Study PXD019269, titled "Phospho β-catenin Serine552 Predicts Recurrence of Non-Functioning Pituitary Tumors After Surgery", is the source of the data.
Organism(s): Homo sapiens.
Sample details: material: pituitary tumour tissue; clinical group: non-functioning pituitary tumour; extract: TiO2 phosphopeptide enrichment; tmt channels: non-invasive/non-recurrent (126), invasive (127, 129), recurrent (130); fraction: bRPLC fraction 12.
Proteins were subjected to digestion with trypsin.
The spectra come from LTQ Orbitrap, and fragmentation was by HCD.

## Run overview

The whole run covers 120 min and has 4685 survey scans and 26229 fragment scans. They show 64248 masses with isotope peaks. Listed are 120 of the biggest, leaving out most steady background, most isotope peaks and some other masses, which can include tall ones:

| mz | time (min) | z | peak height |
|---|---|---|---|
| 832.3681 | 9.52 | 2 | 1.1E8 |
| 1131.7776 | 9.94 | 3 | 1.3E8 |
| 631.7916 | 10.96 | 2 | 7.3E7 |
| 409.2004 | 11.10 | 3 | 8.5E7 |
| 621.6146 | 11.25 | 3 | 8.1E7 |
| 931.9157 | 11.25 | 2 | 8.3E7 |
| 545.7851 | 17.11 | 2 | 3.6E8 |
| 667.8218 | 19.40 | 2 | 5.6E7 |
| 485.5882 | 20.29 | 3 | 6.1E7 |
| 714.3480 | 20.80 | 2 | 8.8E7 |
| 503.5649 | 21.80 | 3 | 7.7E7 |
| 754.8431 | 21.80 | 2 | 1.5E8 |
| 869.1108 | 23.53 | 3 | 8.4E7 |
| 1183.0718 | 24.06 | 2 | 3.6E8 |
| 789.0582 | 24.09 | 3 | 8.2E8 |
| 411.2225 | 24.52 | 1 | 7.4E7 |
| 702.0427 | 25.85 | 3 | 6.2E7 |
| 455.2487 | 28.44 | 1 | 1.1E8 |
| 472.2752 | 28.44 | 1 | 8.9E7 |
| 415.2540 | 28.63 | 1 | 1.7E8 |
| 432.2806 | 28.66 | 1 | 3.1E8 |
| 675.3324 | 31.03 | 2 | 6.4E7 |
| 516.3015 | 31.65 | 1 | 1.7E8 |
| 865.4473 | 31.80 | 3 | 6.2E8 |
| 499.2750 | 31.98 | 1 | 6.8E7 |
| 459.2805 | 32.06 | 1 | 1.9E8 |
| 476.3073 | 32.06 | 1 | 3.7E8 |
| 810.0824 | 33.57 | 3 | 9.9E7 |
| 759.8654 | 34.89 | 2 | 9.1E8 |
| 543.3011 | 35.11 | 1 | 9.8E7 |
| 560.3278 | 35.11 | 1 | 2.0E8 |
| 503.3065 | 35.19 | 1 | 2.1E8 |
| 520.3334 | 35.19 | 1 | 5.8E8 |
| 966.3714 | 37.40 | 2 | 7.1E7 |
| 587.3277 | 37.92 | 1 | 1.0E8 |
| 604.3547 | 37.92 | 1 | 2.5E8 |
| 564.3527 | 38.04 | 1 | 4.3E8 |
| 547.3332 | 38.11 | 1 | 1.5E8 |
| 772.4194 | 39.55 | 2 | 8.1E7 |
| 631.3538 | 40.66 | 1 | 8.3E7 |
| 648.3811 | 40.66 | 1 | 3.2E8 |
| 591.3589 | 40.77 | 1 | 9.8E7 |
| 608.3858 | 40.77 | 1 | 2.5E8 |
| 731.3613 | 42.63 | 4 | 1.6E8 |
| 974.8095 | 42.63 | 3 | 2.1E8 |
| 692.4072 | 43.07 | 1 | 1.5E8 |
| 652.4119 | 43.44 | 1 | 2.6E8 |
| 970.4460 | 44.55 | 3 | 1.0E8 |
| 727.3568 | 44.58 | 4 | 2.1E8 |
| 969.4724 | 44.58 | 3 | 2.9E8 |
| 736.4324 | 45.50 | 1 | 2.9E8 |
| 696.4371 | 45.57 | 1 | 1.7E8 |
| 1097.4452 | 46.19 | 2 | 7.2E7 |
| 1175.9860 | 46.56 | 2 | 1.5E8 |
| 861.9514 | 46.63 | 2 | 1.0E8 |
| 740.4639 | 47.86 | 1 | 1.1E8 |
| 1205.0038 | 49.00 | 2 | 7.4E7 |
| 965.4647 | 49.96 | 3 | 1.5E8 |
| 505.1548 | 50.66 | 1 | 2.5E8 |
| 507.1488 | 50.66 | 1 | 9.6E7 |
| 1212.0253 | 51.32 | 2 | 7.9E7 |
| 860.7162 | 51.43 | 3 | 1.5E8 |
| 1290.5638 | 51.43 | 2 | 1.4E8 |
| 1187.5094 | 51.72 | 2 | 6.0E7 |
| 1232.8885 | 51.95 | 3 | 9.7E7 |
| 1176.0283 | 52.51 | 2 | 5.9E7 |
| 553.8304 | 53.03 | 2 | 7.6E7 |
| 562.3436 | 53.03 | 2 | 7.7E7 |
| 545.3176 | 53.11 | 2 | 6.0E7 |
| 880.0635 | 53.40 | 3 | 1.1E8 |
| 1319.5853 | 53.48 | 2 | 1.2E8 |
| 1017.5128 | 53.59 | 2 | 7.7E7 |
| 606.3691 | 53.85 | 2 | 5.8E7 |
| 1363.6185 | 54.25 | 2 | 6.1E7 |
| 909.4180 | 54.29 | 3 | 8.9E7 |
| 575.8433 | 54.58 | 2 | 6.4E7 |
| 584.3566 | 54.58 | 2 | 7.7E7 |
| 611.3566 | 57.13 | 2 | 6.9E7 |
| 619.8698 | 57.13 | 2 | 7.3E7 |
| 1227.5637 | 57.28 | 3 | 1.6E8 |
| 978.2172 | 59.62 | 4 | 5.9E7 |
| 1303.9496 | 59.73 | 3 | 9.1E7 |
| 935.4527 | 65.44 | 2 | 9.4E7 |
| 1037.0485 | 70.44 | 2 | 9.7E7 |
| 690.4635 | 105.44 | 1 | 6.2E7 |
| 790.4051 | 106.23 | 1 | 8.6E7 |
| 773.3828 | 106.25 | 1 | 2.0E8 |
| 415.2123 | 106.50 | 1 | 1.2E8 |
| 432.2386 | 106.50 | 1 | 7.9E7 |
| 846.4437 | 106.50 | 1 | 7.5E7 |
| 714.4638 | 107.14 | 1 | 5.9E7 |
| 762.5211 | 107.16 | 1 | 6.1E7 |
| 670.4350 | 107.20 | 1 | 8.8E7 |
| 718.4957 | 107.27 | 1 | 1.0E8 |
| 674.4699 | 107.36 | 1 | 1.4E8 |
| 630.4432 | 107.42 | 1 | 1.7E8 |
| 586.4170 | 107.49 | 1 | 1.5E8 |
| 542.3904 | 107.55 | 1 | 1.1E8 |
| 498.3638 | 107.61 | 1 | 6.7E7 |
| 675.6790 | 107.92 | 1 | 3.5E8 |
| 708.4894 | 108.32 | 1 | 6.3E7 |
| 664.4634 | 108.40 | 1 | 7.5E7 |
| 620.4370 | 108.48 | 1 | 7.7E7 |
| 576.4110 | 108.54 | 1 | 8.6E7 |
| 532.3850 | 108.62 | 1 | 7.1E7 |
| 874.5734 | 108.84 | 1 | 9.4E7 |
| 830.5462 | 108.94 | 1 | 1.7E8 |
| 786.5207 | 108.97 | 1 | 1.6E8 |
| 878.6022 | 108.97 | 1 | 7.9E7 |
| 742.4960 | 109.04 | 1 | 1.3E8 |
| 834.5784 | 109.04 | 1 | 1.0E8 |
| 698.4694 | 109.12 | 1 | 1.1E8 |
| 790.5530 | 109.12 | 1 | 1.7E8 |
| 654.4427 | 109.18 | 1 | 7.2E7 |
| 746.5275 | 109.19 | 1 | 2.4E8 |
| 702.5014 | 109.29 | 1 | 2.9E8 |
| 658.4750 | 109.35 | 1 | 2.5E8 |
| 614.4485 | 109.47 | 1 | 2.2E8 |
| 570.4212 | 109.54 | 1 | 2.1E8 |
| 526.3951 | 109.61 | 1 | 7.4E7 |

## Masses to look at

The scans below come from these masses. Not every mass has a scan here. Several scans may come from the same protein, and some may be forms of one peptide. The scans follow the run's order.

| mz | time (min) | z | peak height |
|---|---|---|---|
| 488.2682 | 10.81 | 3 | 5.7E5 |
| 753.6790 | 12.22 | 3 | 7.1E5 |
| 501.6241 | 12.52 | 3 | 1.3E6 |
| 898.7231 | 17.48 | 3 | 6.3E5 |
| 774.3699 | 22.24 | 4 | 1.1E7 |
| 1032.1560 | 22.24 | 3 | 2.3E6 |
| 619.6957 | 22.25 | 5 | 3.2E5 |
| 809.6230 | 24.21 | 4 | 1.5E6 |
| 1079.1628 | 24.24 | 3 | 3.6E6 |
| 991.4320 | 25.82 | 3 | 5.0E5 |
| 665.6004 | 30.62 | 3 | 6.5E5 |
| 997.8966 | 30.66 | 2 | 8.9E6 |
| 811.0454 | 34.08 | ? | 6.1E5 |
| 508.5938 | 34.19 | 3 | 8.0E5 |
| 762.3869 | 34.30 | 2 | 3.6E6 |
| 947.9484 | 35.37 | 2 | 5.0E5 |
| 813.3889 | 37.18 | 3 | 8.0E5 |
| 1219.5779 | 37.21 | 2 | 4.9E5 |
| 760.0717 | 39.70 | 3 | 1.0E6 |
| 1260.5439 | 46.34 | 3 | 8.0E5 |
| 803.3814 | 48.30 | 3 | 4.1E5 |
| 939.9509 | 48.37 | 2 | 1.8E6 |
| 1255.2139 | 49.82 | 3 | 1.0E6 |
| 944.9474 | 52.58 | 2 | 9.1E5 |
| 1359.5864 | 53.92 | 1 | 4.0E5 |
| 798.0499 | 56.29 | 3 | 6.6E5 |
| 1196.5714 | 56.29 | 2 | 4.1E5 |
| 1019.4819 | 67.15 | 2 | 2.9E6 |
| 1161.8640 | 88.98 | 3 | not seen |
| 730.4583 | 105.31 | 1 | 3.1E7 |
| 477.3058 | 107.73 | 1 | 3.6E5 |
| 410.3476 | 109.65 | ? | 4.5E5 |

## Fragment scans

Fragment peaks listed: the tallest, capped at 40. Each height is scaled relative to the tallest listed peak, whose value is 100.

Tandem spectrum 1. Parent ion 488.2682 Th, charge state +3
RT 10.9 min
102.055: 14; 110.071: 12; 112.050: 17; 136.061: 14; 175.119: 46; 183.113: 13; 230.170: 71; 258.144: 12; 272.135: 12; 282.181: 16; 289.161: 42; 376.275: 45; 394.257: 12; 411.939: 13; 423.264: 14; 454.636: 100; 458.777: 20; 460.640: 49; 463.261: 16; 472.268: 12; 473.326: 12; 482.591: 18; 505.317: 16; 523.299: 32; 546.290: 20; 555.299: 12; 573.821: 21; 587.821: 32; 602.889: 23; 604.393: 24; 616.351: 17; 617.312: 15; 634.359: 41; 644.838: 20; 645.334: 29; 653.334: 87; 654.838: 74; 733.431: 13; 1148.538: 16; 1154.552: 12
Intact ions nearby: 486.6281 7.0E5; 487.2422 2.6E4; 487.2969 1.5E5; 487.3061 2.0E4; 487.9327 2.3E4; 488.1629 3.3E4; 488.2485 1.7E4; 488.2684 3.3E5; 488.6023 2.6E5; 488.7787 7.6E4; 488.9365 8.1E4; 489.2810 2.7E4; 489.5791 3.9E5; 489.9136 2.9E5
Ranked matches:
1. [+229.1629]-AEK[+229.1629]EEENR, probability 99%
From: Drebrin-like protein (DBNL, Q9UJU6)
Fragment assignments:
102.055,Imm-E
175.119,y1
230.170,whole tag
272.135,y2-NH3
289.161,y2
394.257,b3++
458.777,b4++
482.591,precursor-NH3+++
523.299,b5++
587.821,b6++
616.351,internal-EK[+229.1629]E
644.838,b7++
645.334,b7++ isotope

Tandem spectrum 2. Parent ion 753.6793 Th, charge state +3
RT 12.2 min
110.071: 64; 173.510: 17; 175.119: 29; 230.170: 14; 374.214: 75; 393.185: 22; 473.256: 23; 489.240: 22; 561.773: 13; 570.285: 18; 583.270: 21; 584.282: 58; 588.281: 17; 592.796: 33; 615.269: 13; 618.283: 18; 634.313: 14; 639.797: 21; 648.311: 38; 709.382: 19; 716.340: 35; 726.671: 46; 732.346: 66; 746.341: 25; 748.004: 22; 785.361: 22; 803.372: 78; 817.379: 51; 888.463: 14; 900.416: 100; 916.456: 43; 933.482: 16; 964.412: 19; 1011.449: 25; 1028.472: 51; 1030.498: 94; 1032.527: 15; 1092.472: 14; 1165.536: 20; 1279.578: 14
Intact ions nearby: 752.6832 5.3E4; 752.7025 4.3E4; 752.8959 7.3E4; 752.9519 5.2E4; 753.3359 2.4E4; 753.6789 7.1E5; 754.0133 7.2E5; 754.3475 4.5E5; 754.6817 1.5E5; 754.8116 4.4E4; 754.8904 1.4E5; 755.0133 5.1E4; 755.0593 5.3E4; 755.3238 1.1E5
Ranked matches:
1. [+229.1629]-DENQSINHQM[+15.9949]AQEDAQR, probability 99%
From: Annexin A7 (ANXA7, P20073)
Fragment assignments:
110.071,Imm-H
175.119,y1
230.170,whole tag
374.214,y3
489.240,y4
583.270,y10-CH4SO++
584.282,b8++
588.281,b3
615.269,y10++
618.283,y5
639.797,b9-NH3++
648.311,b9++
716.340,b4
732.346,precursor-CH4SO+++
746.341,y6
748.004,precursor-NH3+++
785.361,b5-H2O
803.372,b5
817.379,y7
888.463,a6
900.416,y8-CH4SO
916.456,b6
964.412,y8
1028.472,y9-CH4SO
1030.498,b7
1092.472,y9
1165.536,y10-CH4SO
1279.578,y11-CH4SO

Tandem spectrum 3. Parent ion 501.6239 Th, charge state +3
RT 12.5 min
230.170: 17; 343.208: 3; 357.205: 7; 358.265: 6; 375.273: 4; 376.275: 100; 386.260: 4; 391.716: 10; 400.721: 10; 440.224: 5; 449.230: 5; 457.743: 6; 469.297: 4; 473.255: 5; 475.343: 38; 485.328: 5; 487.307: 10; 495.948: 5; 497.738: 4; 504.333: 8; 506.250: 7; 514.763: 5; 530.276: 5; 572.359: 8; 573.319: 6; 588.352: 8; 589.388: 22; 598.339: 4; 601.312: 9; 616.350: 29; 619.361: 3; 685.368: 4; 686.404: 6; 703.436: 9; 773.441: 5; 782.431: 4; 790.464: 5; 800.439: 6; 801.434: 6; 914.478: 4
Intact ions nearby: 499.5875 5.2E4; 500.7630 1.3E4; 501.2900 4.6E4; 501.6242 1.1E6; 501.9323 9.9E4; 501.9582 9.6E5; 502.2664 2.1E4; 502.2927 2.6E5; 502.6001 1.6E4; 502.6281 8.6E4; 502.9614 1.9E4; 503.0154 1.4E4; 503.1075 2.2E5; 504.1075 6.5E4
Ranked matches:
1. [+229.1629]-KEEPSNNVK[+229.1629], probability 90%
2. K[+229.1629]EEPSNNVK[+229.1629], probability 5%
Localization is not certain.
From: Importin subunit beta-1 (KPNB1, Q14974)
Fragment assignments for the first candidate:
230.170,whole tag
357.205,b4++
358.265,b1
376.275,y1
391.716,b5-H2O++
400.721,b5++
449.230,b6-NH3++
457.743,b6++
469.297,b2-H2O
475.343,y2
487.307,b2
495.948,precursor-NH3+++
506.250,b7-NH3++
514.763,b7++
572.359,y3-NH3
588.352,a3
589.388,y3
598.339,b3-H2O
616.350,b3
686.404,y4-NH3
703.436,y4
773.441,y5-NH3
782.431,b5-H2O
790.464,y5
800.439,b5
914.478,b6

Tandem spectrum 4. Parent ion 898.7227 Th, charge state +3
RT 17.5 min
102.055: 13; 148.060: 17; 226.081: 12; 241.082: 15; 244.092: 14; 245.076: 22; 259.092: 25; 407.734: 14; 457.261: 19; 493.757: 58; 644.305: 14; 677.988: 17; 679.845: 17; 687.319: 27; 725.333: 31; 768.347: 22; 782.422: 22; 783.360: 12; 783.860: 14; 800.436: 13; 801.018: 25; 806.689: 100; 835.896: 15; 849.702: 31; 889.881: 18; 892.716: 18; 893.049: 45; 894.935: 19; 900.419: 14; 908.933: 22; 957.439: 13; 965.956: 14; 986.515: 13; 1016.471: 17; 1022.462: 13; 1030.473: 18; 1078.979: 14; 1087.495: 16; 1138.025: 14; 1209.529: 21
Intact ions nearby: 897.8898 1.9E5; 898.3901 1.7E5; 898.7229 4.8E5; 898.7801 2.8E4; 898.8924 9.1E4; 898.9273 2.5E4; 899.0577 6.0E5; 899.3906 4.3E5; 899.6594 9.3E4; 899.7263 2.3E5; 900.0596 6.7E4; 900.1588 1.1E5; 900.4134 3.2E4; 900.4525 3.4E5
Ranked matches:
1. [+229.1629]-ADRLEGDRSEGSGQENENEDEE, probability 90%
From: DDB1- and CUL4-associated factor 6 (DCAF6, Q58WW2)
Fragment assignments:
102.055,Imm-E
148.060,y1
226.081,internal-EN-H2O
244.092,internal-EN
245.076,internal-ED
259.092,y2-H2O
407.734,b5++
493.757,b7++
679.845,b10++
835.896,b14-NH3++
892.716,precursor-H2O+++
893.049,precursor-NH3+++
900.419,b15-NH3++
908.933,b15++
957.439,b16-NH3++
965.956,b16++
986.515,b7
1030.473,b17++
1078.979,b18-NH3++
1087.495,b18++
1209.529,b20++

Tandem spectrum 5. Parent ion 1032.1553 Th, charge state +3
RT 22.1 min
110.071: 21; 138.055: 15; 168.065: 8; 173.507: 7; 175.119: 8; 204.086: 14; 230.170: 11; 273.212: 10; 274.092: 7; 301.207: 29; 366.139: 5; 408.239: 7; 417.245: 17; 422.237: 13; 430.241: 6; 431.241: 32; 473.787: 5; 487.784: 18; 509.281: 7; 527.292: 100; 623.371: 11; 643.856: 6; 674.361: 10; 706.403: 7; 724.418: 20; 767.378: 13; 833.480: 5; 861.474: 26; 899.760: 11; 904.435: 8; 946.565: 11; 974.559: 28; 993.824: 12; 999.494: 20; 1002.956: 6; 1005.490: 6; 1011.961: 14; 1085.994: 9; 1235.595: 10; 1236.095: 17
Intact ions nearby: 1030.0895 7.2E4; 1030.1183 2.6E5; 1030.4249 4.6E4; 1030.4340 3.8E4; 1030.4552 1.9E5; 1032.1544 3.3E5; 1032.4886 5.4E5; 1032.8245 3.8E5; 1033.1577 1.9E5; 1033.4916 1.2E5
Ranked matches:
1. [+229.1629]-APPQTHLPSGASSGTGSASATHGGGS[+79.9663]PPGTR, probability 90%
From: Large proline-rich protein BAG6 (BAG6, P46379)
Fragment assignments:
110.071,Imm-H
175.119,y1
230.170,whole tag
273.212,a1
301.207,b1
422.237,b6-H2O++
430.241,y4
431.241,b6++
487.784,b7++
509.281,y5-H2O
527.292,y5
623.371,b4
643.856,b11++
674.361,internal-PPQTHL
706.403,b5-H2O
724.418,b5
767.378,y9-H3PO4
833.480,a6
861.474,b6
904.435,y10-H3PO4
946.565,a7
974.559,b7
999.494,precursor-H3PO4+++
1005.490,y11-H3PO4
1011.961,y24-H3PO4++
1235.595,b26-H3PO4++
1236.095,b26-H3PO4++ isotope

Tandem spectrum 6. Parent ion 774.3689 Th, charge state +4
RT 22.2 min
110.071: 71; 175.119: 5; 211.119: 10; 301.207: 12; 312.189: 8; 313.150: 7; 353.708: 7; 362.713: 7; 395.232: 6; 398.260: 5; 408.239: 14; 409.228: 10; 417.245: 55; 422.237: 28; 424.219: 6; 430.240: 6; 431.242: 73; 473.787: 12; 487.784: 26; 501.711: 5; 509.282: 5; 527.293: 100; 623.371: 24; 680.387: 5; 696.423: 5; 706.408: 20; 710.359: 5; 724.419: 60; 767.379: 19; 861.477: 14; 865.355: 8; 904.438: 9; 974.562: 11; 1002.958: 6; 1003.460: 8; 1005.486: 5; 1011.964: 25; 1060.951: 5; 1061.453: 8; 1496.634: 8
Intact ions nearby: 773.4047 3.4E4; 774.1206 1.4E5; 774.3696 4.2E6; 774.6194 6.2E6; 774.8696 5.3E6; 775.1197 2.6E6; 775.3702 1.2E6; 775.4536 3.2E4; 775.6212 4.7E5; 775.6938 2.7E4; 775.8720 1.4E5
The same neutral mass as scan 5, at another charge and at about the same time. Shared peaks include that scan's b5, b6, b6++, b7, b7++, y1, y4 and y5.
Ranked matches:
1. [+229.1629]-APPQTHLPSGASSGTGSASATHGGGS[+79.9663]PPGTR, probability 90%
From: Large proline-rich protein BAG6 (BAG6, P46379)
Fragment assignments:
110.071,Imm-H
175.119,y1
301.207,b1
313.150,internal-PSGA
398.260,b2
422.237,b6-H2O++
424.219,internal-PPQT
430.240,y4
431.242,b6++
487.784,b7++
501.711,y10++
509.282,y5-H2O
527.293,y5
623.371,b4
696.423,a5
706.408,b5-H2O
710.359,y8-H3PO4
724.419,b5
767.379,y9-H3PO4
861.477,b6
865.355,y9
904.438,y10-H3PO4
974.562,b7
1005.486,y11-H3PO4
1011.964,y24-H3PO4++
1060.951,y24++
1061.453,y24++ isotope

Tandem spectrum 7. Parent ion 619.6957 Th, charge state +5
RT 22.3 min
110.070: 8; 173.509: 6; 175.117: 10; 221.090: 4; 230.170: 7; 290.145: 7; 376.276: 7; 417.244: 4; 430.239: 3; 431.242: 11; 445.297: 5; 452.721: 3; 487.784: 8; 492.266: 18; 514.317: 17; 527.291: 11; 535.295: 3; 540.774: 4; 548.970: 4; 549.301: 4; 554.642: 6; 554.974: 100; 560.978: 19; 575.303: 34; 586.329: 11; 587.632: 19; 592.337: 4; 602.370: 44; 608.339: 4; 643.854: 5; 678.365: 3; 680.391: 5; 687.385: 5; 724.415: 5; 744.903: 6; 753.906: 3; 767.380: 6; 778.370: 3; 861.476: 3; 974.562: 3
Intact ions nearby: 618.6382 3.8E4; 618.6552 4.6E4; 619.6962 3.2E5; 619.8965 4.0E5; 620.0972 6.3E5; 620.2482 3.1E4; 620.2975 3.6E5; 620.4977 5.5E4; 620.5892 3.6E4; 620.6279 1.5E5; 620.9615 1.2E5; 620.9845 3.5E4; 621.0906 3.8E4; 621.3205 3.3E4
The same neutral mass as scan 5, at another charge and at about the same time. Recurring here: that scan's b6, b6++, b7, b7++, b11++, y1, y4 and y5.
Ranked matches:
1. [+229.1629]-APPQTHLPSGASSGTGSASATHGGGS[+79.9663]PPGTR, probability 90%
From: Large proline-rich protein BAG6 (BAG6, P46379)
Fragment assignments:
110.070,Imm-H
175.117,y1
230.170,whole tag
430.239,y4
431.242,b6++
452.721,y10-H3PO4++
487.784,b7++
527.291,y5
608.339,b10++
643.854,b11++
678.365,b12-H2O++
724.415,b5
767.380,y9-H3PO4
861.476,b6
974.562,b7

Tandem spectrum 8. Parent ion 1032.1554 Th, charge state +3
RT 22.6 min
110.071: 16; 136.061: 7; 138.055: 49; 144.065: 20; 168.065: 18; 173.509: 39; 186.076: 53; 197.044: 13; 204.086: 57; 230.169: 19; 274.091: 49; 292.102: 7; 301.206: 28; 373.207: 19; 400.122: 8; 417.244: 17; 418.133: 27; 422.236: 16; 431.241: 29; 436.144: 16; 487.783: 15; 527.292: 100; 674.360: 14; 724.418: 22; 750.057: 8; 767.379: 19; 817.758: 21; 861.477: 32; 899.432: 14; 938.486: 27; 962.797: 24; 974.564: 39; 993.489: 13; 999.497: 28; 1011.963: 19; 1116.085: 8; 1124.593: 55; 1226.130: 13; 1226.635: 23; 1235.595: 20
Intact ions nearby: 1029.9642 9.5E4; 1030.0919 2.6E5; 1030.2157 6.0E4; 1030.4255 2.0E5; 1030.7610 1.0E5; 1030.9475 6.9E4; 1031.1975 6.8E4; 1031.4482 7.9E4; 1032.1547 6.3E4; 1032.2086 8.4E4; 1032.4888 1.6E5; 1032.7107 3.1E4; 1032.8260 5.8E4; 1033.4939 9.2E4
Same precursor as scan 5. Shared peaks include that scan's b1, b5, b6, b6++, b7, b7++ and y5.
Ranked matches:
1. [+229.1629]-APPQTHLPSGASSGTGSASATHGGGS[+79.9663]PPGTR, probability 60%
From: Large proline-rich protein BAG6 (BAG6, P46379), if the peptide is right
Fragment assignments:
110.071,Imm-H
230.169,whole tag
301.206,b1
422.236,b6-H2O++
431.241,b6++
487.783,b7++
527.292,y5
674.360,internal-PPQTHL
724.418,b5
767.379,y9-H3PO4
861.477,b6
974.564,b7
999.497,precursor-H3PO4+++
1011.963,y24-H3PO4++
1235.595,b26-H3PO4++

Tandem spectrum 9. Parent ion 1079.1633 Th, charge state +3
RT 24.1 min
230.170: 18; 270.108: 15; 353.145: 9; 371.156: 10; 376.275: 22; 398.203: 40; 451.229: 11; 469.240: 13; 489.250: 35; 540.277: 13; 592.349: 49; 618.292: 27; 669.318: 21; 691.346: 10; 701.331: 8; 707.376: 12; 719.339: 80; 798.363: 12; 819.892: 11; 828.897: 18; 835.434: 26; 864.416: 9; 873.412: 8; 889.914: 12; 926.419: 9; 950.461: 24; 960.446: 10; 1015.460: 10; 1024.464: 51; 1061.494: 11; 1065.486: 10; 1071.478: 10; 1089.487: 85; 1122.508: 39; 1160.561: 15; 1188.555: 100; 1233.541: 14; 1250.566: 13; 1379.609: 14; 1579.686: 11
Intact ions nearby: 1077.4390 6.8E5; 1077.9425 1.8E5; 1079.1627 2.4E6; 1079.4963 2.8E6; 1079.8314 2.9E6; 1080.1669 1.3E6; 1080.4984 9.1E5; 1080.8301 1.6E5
Ranked matches:
1. SGDETPGSEVPGDK[+229.1629]AAEEQGDDQDSEK[+229.1629], probability 90%
From: Heterogeneous nuclear ribonucleoprotein U-like protein 2 (HNRNPUL2, Q1KMD3)
Fragment assignments:
230.170,whole tag
270.108,internal-PGD
371.156,internal-PGSE
376.275,y1
592.349,y3
707.376,y4
819.892,b15-H2O++
828.897,b15++
835.434,y5
864.416,b16++
950.461,y6
1065.486,y7
1122.508,y8
1233.541,y9-NH3
1250.566,y9
1379.609,y10
1579.686,y12

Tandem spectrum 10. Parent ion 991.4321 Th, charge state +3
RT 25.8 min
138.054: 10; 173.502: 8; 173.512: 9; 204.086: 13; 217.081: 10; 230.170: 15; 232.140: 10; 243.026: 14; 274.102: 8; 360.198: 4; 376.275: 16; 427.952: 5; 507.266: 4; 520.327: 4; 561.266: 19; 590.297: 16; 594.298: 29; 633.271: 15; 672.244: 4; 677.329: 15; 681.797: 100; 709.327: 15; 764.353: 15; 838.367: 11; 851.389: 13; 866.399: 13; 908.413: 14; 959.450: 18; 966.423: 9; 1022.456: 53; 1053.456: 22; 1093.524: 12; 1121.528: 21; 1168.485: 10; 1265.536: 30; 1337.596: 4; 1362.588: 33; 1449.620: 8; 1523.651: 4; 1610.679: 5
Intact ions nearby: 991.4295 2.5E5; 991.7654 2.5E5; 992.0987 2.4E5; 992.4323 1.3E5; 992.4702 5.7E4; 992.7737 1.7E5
Ranked matches:
1. [+229.1629]-GTSDSSSGNVSEGESPPDSQEDSFQGR, probability 99%
From: PHD finger protein 10 (PHF10, Q8WUB8)
Fragment assignments:
217.081,internal-SE
230.170,whole tag
232.140,y2
274.102,internal-SEG
360.198,y3
507.266,y4
590.297,b4
594.298,y5
633.271,y11++
672.244,internal-PDSQED
677.329,b5
681.797,y12++
709.327,y6
764.353,b6
838.367,y7
851.389,b7
908.413,b8
966.423,y8
1022.456,b9
1053.456,y9
1093.524,a10
1121.528,b10
1168.485,y10
1265.536,y11
1337.596,b12
1362.588,y12
1449.620,y13
1523.651,b14
1610.679,b15

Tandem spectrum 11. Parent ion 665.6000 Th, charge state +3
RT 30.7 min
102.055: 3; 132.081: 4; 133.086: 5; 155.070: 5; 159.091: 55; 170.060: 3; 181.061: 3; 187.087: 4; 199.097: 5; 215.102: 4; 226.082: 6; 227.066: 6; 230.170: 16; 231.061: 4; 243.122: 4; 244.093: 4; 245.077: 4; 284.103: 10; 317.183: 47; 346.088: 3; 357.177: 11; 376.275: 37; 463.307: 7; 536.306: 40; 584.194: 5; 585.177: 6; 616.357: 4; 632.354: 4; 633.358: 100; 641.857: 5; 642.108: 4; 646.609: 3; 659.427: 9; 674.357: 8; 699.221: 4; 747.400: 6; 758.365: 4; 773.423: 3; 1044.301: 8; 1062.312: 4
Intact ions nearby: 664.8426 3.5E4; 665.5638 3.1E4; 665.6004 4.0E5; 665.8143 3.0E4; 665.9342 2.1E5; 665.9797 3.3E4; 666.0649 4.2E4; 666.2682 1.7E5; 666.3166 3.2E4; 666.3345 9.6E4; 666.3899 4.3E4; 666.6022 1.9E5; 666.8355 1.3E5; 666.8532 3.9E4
Ranked matches:
1. QDENDDDDDWNPC[+57.0215]K[+229.1629], probability 90%
From: Importin subunit beta-1 (KPNB1, Q14974)
Fragment assignments:
102.055,Imm-E
159.091,Imm-W
226.082,b2-H2O
227.066,b2-NH3
230.170,whole tag
231.061,internal-DD
244.093,b2
245.077,internal-DE
317.183,y3++
346.088,internal-DDD
376.275,y1
536.306,y2
584.194,b5-H2O
585.177,b5-NH3
633.358,y3
699.221,b6-H2O
747.400,y4
1044.301,b9-H2O
1062.312,b9

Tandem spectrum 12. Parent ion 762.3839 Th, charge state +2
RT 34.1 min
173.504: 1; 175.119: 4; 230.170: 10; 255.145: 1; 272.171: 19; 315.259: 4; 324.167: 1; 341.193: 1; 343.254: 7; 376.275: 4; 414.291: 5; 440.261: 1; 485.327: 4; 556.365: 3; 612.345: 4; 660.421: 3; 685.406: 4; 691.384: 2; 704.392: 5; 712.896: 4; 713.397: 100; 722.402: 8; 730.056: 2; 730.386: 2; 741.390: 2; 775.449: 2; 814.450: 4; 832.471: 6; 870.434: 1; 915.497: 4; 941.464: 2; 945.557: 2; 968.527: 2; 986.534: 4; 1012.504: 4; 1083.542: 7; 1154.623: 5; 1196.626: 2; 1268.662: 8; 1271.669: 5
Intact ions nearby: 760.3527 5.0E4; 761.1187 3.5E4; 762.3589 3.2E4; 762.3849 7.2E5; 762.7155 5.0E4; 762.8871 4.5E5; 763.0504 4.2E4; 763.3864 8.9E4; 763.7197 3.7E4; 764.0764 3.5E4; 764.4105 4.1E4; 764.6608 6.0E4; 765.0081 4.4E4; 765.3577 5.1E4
Ranked matches:
1. [+229.1629]-LAAAEETAVS[+79.9663]PR, probability 99%
From: Protein PAXX (PAXX, Q9BUH6)
Fragment assignments:
175.119,y1
230.170,whole tag
255.145,y2-NH3
272.171,y2
315.259,a1
341.193,y3-H3PO4
343.254,b1
414.291,b2
440.261,y4-H3PO4
485.327,b3
556.365,b4
612.345,y6-H3PO4
685.406,b5
713.397,precursor-H3PO4++
741.390,y7-H3PO4
814.450,b6
870.434,y8-H3PO4
915.497,b7
941.464,y9-H3PO4
968.527,b8-H2O
986.534,b8
1012.504,y10-H3PO4
1083.542,y11-H3PO4
1154.623,b10-H3PO4

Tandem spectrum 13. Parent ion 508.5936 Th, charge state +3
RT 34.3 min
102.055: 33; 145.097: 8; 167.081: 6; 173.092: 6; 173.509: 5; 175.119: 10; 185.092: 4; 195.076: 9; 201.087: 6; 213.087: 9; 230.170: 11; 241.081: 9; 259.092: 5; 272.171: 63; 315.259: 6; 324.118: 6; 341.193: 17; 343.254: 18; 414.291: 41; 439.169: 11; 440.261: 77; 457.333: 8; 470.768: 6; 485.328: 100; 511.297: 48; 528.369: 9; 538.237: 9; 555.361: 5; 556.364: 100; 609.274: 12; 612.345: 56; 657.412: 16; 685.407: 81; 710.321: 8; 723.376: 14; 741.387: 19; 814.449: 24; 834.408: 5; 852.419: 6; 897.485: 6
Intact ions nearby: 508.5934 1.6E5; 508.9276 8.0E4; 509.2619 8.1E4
Same neutral mass as scan 12, in a different charge state and at about the same time. The peaks in common include that scan's b1, b2, b3, b4, b5, b6, y1 and y2.
Ranked matches:
1. [+229.1629]-LAAAEETAVS[+79.9663]PR, probability 99%
From: Protein PAXX (PAXX, Q9BUH6)
Fragment assignments:
102.055,Imm-E
145.097,internal-TA-CO
173.092,internal-TA
175.119,y1
201.087,internal-AE
230.170,whole tag
241.081,internal-EE-H2O
259.092,internal-EE
272.171,y2
315.259,a1
341.193,y3-H3PO4
343.254,b1
414.291,b2
439.169,y3
440.261,y4-H3PO4
457.333,a3
485.328,b3
511.297,y5-H3PO4
528.369,a4
538.237,y4
556.364,b4
609.274,y5
612.345,y6-H3PO4
657.412,a5
685.407,b5
710.321,y6
741.387,y7-H3PO4
814.449,b6
897.485,b7-H2O

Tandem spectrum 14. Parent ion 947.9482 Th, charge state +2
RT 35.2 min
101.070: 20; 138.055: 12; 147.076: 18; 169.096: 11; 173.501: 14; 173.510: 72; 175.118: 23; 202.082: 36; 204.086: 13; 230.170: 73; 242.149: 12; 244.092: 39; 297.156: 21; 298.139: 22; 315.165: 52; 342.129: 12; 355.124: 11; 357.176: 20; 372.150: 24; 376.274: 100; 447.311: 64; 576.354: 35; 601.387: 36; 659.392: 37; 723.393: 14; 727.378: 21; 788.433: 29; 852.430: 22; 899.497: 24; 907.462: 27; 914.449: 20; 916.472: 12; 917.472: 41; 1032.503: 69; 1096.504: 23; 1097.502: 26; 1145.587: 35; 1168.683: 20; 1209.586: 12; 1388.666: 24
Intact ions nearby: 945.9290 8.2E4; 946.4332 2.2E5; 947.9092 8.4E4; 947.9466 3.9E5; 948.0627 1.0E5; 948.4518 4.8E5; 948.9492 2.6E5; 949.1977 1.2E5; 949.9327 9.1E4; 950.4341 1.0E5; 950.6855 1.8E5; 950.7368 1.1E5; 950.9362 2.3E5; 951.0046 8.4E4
Ranked matches:
1. NSLQDQLDEEM[+15.9949]EAK[+229.1629], probability 99%
From: Myosin-11 (MYH11, P35749)
Fragment assignments:
101.070,Imm-Q
202.082,b2
230.170,whole tag
297.156,b3-H2O
298.139,b3-NH3
315.165,b3
357.176,internal-LQD
372.150,internal-QDQ
376.274,y1
447.311,y2
576.354,y3
659.392,y4-CH4SO
723.393,y4
788.433,y5-CH4SO
852.430,y5
917.472,y6-CH4SO
1032.503,y7-CH4SO
1096.504,y7
1097.502,y7 isotope
1145.587,y8-CH4SO
1209.586,y8
1388.666,y10-CH4SO

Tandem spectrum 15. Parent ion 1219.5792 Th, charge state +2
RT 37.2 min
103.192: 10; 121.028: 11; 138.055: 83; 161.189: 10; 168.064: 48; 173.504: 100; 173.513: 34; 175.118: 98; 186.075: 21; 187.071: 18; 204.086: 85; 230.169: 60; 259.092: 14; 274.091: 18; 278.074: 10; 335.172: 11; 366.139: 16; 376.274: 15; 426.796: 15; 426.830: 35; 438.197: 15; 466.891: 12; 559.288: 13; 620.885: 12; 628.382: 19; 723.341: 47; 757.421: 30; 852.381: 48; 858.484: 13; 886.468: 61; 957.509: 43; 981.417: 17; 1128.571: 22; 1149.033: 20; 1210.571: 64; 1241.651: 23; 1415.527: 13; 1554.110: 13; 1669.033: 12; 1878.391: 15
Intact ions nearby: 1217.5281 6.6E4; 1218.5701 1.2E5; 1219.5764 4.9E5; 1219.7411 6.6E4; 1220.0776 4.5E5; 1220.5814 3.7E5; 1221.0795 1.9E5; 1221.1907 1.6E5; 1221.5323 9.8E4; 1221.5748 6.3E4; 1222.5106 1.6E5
Ranked matches:
1. [+42.0106]-VEK[+229.1629]EEAGGGISEEEAAQYDR, probability 99%
From: SUMO-activating enzyme subunit 1 (SAE1, Q9UBE0)
Fragment assignments:
175.118,y1
230.169,whole tag
259.092,internal-EE
628.382,b3
723.341,y6
757.421,b4
852.381,y7
886.468,b5
957.509,b6
981.417,y8
1128.571,b9
1149.033,y19++
1210.571,precursor-H2O++
1241.651,b10

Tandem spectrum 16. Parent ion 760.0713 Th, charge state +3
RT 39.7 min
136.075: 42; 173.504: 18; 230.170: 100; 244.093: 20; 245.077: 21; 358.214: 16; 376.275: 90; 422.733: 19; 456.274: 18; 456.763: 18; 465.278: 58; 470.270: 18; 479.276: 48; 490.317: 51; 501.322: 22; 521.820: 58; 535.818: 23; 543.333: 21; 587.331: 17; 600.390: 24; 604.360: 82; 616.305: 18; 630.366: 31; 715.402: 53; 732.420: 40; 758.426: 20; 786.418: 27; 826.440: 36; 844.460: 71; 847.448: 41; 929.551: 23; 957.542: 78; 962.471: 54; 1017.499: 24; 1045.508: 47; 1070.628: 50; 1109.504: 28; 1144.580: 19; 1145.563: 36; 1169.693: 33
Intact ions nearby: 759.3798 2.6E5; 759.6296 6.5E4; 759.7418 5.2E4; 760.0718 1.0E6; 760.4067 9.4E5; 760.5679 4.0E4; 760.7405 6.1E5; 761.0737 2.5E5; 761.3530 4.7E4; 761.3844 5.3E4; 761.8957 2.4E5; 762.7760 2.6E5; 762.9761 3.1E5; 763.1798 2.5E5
Ranked matches:
1. [+229.1629]-KLEDEILVM[+15.9949]DDQNNK[+229.1629], probability 90%
2. K[+229.1629]LEDEILVM[+15.9949]DDQNNK[+229.1629], probability 5%
Localization is not certain.
From: Myosin-11 (MYH11, P35749)
Fragment assignments for the first candidate:
230.170,whole tag
244.093,internal-DQ
245.077,internal-ED
358.214,b4++
376.275,y1
422.733,b5++
470.270,b6-H2O++
479.276,b6++
490.317,y2
535.818,b7++
587.331,y3-NH3
600.390,b3
604.360,y3
732.420,y4
844.460,b5
847.448,y5
929.551,a6
957.542,b6
962.471,y6
1045.508,y7-CH4SO
1070.628,b7
1109.504,y7
1144.580,y8-CH4SO
1169.693,b8

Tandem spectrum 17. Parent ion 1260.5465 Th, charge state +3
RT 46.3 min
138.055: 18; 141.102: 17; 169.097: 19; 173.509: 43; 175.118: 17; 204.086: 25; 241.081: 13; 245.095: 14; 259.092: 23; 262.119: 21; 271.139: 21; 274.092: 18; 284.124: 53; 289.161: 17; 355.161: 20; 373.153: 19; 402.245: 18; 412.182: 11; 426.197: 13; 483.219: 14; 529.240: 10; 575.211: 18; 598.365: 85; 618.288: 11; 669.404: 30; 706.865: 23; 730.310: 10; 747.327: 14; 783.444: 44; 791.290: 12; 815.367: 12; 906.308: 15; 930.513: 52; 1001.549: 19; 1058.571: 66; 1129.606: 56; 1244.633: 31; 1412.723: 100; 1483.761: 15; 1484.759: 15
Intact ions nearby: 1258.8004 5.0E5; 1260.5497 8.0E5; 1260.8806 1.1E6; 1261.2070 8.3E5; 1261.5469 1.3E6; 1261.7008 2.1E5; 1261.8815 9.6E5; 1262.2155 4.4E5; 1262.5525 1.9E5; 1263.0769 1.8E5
Ranked matches:
1. GVNFAEEPM[+15.9949]QSDSEDGEEEEAAPADAGAFNAPVINR, probability 75%
2. GVNFAEEP[+15.9949]MQSDSEDGEEEEAAPADAGAFNAPVINR, probability 15%
Localization is not certain.
From: cAMP-dependent protein kinase type II-beta regulatory subunit (PRKAR2B, P31323)
Fragment assignments for the first candidate:
141.102,internal-AP-CO
169.097,internal-AP
175.118,y1
241.081,internal-EE-H2O
245.095,internal-PM[+15.9949]
259.092,internal-EE
262.119,internal-NF
271.139,b3
284.124,internal-PAD
289.161,y2
355.161,internal-APAD
373.153,internal-PM[+15.9949]Q
402.245,y3
412.182,internal-PADAG
483.219,internal-PADAGA
575.211,internal-PM[+15.9949]QSD
598.365,y5
618.288,b6
669.404,y6
706.865,y14++
747.327,b7
783.444,y7
930.513,y8
1001.549,y9
1058.571,y10
1129.606,y11
1244.633,y12
1412.723,y14
1483.761,y15
1484.759,y15 isotope

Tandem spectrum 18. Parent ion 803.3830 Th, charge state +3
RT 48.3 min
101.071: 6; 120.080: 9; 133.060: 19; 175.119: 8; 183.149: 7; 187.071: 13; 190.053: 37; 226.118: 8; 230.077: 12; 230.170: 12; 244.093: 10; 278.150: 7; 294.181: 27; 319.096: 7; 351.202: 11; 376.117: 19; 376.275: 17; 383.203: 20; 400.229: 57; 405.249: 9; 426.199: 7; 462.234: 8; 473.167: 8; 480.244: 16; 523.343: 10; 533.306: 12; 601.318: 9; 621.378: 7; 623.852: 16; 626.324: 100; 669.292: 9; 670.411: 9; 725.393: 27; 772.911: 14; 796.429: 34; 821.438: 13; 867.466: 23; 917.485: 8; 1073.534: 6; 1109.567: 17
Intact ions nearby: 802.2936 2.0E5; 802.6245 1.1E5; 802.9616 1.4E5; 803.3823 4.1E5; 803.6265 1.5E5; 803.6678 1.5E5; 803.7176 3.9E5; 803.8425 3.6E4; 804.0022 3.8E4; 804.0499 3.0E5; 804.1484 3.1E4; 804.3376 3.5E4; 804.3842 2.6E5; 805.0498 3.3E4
Ranked matches:
1. [+42.0106]-M[+15.9949]EGPLT[+79.9663]PPPLQGGGAAAVPEPGAR, probability 99%
From: Isoform 3 of Inosine-5'-monophosphate dehydrogenase 1 (IMPDH1, P20839-3) (or a close relative)
Fragment assignments:
101.071,Imm-Q
175.119,y1
187.071,internal-EG
190.053,b1
226.118,internal-PGA
319.096,b2
376.117,b3
383.203,y4-NH3
400.229,y4
405.249,internal-PPPL
473.167,b4
533.306,internal-PPPLQ
626.324,y6
669.292,b6-H3PO4
725.393,y7
772.911,y17++
796.429,y8
821.438,y18++
867.466,y9
1073.534,b10-H3PO4
1109.567,y13

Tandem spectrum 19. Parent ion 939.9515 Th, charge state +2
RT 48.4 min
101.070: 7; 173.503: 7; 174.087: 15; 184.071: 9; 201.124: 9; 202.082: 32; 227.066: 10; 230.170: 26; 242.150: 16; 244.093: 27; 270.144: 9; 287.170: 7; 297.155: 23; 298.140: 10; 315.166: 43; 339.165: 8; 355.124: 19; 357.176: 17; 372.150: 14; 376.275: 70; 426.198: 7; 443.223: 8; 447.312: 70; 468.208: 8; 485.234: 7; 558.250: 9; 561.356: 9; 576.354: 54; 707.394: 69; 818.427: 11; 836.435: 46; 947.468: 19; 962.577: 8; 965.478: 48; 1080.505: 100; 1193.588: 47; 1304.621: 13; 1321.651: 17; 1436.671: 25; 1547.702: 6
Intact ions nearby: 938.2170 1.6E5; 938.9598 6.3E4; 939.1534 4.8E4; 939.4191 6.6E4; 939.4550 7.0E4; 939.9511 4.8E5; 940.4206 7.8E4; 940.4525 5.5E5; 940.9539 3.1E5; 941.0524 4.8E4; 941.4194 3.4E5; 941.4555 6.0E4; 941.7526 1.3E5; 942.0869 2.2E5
Compared with scan 14, the neutral mass is about 15.99 Da lighter. The peaks in common include scan 14's b2, b3, y1, y2 and y3. Shifted by that mass: that scan's y4 to 707.394, y5 to 836.435, y7 to 1080.505, y8 to 1193.588.
Ranked matches:
1. NSLQDQLDEEMEAK[+229.1629], probability 99%
From: Myosin-11 (MYH11, P35749)
Fragment assignments:
101.070,Imm-Q
174.087,a2
184.071,b2-H2O
201.124,internal-SL
202.082,b2
230.170,whole tag
242.150,internal-LQ
244.093,internal-QD
287.170,a3
297.155,b3-H2O
298.140,b3-NH3
315.166,b3
357.176,internal-LQD
372.150,internal-QDQ
376.275,y1
426.198,b4-NH3
443.223,b4
447.312,y2
485.234,internal-LQDQ
558.250,b5
576.354,y3
707.394,y4
818.427,y5-H2O
836.435,y5
947.468,y6-H2O
965.478,y6
1080.505,y7
1193.588,y8
1304.621,y9-NH3
1321.651,y9
1436.671,y10
1547.702,y11-NH3

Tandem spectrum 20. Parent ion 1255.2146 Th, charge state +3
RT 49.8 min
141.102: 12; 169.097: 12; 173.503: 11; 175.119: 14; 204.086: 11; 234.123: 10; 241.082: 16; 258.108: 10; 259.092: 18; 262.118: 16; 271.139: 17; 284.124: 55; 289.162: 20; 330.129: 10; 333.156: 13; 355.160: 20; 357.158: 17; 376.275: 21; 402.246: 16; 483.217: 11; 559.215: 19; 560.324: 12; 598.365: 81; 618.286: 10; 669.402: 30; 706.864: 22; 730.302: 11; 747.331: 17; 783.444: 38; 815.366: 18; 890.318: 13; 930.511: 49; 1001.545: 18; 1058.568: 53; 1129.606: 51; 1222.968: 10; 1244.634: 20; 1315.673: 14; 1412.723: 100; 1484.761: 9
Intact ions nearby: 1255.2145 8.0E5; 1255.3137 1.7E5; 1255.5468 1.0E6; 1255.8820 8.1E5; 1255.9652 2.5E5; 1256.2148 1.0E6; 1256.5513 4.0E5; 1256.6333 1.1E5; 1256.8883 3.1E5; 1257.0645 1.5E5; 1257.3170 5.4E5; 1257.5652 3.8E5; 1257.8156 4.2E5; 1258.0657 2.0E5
Ranked matches:
1. GVNFAEEPMQSDSEDGEEEEAAPADAGAFNAPVINR, probability 90%
From: cAMP-dependent protein kinase type II-beta regulatory subunit (PRKAR2B, P31323)
Fragment assignments:
141.102,internal-AP-CO
169.097,internal-AP
175.119,y1
234.123,internal-NF-CO
241.082,internal-EE-H2O
258.108,internal-ADA
259.092,internal-EE
262.118,internal-NF
271.139,b3
284.124,internal-PAD
289.162,y2
330.129,internal-AEE
333.156,internal-NFA
355.160,internal-APAD
357.158,internal-PMQ
402.246,y3
483.217,internal-PADAGA
559.215,internal-PMQSD
598.365,y5
618.286,b6
669.402,y6
706.864,y14++
730.302,b7-NH3
747.331,b7
783.444,y7
930.511,y8
1001.545,y9
1058.568,y10
1129.606,y11
1244.634,y12
1315.673,y13
1412.723,y14

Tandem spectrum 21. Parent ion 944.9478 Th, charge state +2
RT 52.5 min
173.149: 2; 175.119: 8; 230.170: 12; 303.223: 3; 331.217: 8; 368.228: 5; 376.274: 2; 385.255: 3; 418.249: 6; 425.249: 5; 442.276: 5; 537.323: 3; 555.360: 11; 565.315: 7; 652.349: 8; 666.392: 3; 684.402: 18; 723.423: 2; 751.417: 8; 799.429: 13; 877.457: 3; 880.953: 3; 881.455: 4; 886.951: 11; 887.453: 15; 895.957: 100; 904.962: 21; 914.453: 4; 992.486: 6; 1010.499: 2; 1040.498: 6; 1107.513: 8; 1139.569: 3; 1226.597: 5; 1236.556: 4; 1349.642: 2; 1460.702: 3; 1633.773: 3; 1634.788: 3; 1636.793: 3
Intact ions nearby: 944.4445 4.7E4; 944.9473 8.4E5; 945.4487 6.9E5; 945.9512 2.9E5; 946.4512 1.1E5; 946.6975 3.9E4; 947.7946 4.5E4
Ranked matches:
1. [+229.1629]-TSFSVGS[+79.9663]DDELGPIR, probability 99%
From: Rho GTPase-activating protein 35 (ARHGAP35, Q9NRY4)
Fragment assignments:
175.119,y1
230.170,whole tag
303.223,a1
331.217,b1
368.228,y3-NH3
385.255,y3
418.249,b2
425.249,y4-NH3
442.276,y4
537.323,a3
555.360,y5
565.315,b3
652.349,b4
666.392,y6-H2O
684.402,y6
723.423,a5
751.417,b5
799.429,y7
877.457,b7-H3PO4
895.957,precursor-H3PO4++
914.453,y8
992.486,b8-H3PO4
1040.498,y10-H3PO4
1107.513,b9-H3PO4
1139.569,y11-H3PO4
1226.597,y12-H3PO4
1236.556,b10-H3PO4
1349.642,b11-H3PO4
1460.702,y14-H3PO4

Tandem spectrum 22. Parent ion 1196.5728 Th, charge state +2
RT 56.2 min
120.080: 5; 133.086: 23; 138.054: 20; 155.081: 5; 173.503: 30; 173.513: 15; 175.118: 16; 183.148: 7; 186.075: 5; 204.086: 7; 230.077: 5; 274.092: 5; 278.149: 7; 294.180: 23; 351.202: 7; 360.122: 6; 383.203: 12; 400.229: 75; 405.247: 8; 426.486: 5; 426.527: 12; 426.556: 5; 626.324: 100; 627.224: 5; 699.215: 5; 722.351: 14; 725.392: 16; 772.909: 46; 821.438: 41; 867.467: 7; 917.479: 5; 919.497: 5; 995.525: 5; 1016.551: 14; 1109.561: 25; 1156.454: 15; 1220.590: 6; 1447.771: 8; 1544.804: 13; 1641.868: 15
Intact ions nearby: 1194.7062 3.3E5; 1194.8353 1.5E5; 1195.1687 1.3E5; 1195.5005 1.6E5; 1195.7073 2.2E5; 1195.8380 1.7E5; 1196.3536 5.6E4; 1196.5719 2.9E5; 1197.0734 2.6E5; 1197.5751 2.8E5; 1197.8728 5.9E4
Against scan 18, the neutral mass is about 16.00 Da lighter. Shared peaks include scan 18's y1, y4, y6, y7, y9, y13, y17++ and y18++. Shifted by that mass: scan 18's b3 to 360.122.
Ranked matches:
1. [+42.0106]-MEGPLT[+79.9663]PPPLQGGGAAAVPEPGAR, probability 99%
From: Isoform 3 of Inosine-5'-monophosphate dehydrogenase 1 (IMPDH1, P20839-3) (or a close relative)
Fragment assignments:
155.081,internal-GP
175.118,y1
360.122,b3
383.203,y4-NH3
400.229,y4
405.247,internal-PPPL
626.324,y6
725.392,y7
772.909,y17++
821.438,y18++
867.467,y9
919.497,y20-H3PO4++
995.525,y11
1109.561,y13
1220.590,y14-NH3
1447.771,y16
1544.804,y17
1641.868,y18

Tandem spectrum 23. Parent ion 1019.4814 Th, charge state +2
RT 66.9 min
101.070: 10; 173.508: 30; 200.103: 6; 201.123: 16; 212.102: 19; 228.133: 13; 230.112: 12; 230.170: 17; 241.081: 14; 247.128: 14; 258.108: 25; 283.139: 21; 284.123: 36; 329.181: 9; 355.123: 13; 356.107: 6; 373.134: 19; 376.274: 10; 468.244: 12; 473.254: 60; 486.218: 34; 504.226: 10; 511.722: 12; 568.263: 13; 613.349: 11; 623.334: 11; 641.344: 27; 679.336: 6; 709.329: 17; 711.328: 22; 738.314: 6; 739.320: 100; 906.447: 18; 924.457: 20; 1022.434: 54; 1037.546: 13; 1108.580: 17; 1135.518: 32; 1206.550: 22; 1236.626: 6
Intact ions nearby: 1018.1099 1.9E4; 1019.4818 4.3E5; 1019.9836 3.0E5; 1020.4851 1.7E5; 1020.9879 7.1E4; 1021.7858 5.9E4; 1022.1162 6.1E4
Ranked matches:
1. [+229.1629]-SSS[+79.9663]PAPADIAQTVQEDL, probability 80%
2. [+229.1629]-SS[+79.9663]SPAPADIAQTVQEDL, probability 15%
3. [+229.1629]-S[+79.9663]SSPAPADIAQTVQEDL, probability 5%
Localization is not certain.
From: Ras GTPase-activating protein-binding protein 1 (G3BP1, Q13283)
Fragment assignments for the first candidate:
101.070,Imm-Q
200.103,internal-AQ
201.123,internal-TV
212.102,internal-QT-H2O
228.133,internal-VQ
230.112,internal-QT
230.170,whole tag
247.128,y2
258.108,internal-QE
284.123,internal-PAD
329.181,internal-QTV
355.123,internal-QED-H2O
373.134,internal-QED
468.244,internal-PADIA
473.254,b3-H3PO4
486.218,y4-H2O
504.226,y4
641.344,b5-H3PO4
711.328,a5
739.320,b5
924.457,b8-H3PO4
1022.434,b8
1037.546,b9-H3PO4
1108.580,b10-H3PO4
1135.518,b9
1206.550,b10
1236.626,b11-H3PO4

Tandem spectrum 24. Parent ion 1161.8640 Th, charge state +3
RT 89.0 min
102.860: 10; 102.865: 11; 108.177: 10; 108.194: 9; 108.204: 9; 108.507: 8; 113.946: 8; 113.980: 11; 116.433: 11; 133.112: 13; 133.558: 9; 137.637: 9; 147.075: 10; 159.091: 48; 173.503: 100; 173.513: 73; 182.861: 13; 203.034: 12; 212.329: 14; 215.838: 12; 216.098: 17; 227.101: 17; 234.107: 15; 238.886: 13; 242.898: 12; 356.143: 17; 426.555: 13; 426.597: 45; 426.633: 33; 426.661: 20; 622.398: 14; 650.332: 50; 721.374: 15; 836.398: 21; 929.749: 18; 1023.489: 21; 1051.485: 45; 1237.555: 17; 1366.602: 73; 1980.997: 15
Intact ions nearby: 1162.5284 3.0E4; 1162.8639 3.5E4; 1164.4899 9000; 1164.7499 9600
Ranked matches:
1. [+229.1629]-GFTDADNTWEPEENLDC[+57.0215]PELIEAFLNSQ, probability 90%
From: Chromobox protein homolog 3 (CBX3, Q13185)
Fragment assignments:
147.075,y1
159.091,Imm-W
216.098,y2-H2O
234.107,y2
356.143,internal-EPE
650.332,b4
721.374,b5
836.398,b6
1023.489,a8
1051.485,b8
1237.555,b9
1366.602,b10

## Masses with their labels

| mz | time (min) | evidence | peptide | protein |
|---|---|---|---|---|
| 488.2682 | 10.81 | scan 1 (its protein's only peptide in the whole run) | [+229.1629]-AEK[+229.1629]EEENR | DBNL (rests on one peptide) |
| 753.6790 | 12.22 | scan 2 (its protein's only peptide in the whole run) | [+229.1629]-DENQSINHQM[+15.9949]AQEDAQR | ANXA7 (rests on one peptide) |
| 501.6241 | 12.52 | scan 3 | [+229.1629]-KEEPSNNVK[+229.1629] (site uncertain) | KPNB1 |
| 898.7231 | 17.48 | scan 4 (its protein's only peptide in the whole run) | [+229.1629]-ADRLEGDRSEGSGQENENEDEE | DCAF6 (rests on one peptide) |
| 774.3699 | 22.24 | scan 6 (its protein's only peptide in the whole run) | [+229.1629]-APPQTHLPSGASSGTGSASATHGGGS[+79.9663]PPGTR | BAG6 (rests on one peptide) |
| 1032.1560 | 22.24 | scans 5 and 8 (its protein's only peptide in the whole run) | [+229.1629]-APPQTHLPSGASSGTGSASATHGGGS[+79.9663]PPGTR | BAG6 (rests on one peptide) |
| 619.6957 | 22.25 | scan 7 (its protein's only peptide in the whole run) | [+229.1629]-APPQTHLPSGASSGTGSASATHGGGS[+79.9663]PPGTR | BAG6 (rests on one peptide) |
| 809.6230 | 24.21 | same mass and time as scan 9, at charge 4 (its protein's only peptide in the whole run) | SGDETPGSEVPGDK[+229.1629]AAEEQGDDQDSEK[+229.1629] | HNRNPUL2 (rests on one peptide) |
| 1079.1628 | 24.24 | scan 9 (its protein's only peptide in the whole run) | SGDETPGSEVPGDK[+229.1629]AAEEQGDDQDSEK[+229.1629] | HNRNPUL2 (rests on one peptide) |
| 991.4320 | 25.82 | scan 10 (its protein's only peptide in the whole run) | [+229.1629]-GTSDSSSGNVSEGESPPDSQEDSFQGR | PHF10 (rests on one peptide) |
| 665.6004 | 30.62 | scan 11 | QDENDDDDDWNPC[+57.0215]K[+229.1629] | KPNB1 |
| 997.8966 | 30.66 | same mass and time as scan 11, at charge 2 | QDENDDDDDWNPC[+57.0215]K[+229.1629] | KPNB1 |
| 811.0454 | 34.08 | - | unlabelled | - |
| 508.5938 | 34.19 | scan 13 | [+229.1629]-LAAAEETAVS[+79.9663]PR | PAXX |
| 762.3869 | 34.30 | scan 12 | [+229.1629]-LAAAEETAVS[+79.9663]PR | PAXX |
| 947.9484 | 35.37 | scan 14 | NSLQDQLDEEM[+15.9949]EAK[+229.1629] | MYH11 |
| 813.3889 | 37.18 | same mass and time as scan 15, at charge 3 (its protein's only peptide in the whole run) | [+42.0106]-VEK[+229.1629]EEAGGGISEEEAAQYDR | SAE1 (rests on one peptide) |
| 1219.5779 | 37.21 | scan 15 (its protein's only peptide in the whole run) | [+42.0106]-VEK[+229.1629]EEAGGGISEEEAAQYDR | SAE1 (rests on one peptide) |
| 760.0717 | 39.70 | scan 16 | [+229.1629]-KLEDEILVM[+15.9949]DDQNNK[+229.1629] (site uncertain) | MYH11 |
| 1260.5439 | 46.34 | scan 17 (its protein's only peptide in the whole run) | GVNFAEEPM[+15.9949]QSDSEDGEEEEAAPADAGAFNAPVINR (site uncertain) | PRKAR2B (rests on one peptide) |
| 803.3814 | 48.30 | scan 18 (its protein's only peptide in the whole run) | [+42.0106]-M[+15.9949]EGPLT[+79.9663]PPPLQGGGAAAVPEPGAR | IMPDH1 (or a close relative) (rests on one peptide) |
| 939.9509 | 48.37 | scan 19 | NSLQDQLDEEMEAK[+229.1629] | MYH11 |
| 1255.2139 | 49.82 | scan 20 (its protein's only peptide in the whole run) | GVNFAEEPMQSDSEDGEEEEAAPADAGAFNAPVINR | PRKAR2B (rests on one peptide) |
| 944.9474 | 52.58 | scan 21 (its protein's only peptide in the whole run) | [+229.1629]-TSFSVGS[+79.9663]DDELGPIR | ARHGAP35 (rests on one peptide) |
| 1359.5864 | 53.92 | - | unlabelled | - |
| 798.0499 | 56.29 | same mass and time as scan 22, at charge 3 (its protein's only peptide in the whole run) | [+42.0106]-MEGPLT[+79.9663]PPPLQGGGAAAVPEPGAR | IMPDH1 (or a close relative) (rests on one peptide) |
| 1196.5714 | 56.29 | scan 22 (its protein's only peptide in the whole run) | [+42.0106]-MEGPLT[+79.9663]PPPLQGGGAAAVPEPGAR | IMPDH1 (or a close relative) (rests on one peptide) |
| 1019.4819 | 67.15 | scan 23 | [+229.1629]-SSS[+79.9663]PAPADIAQTVQEDL (site uncertain) | G3BP1 |
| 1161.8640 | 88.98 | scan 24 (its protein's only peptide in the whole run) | [+229.1629]-GFTDADNTWEPEENLDC[+57.0215]PELIEAFLNSQ | CBX3 (rests on one peptide) |
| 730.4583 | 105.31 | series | likely a PEG-type polymer or detergent, in a series 44.026 Da apart in neutral mass | - |
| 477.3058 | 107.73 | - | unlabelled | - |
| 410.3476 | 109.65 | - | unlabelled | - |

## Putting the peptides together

- Scans 3 and 11: 2 peptides of Importin subunit beta-1 (KPNB1, Q14974). These scans cover residues 183-191 and 333-346 of its 876 residues.
- Scans 14, 16 and 19: 2 peptides of Myosin-11 (MYH11, P35749). These scans cover residues 982-996 and 1346-1359 of its 1972 residues.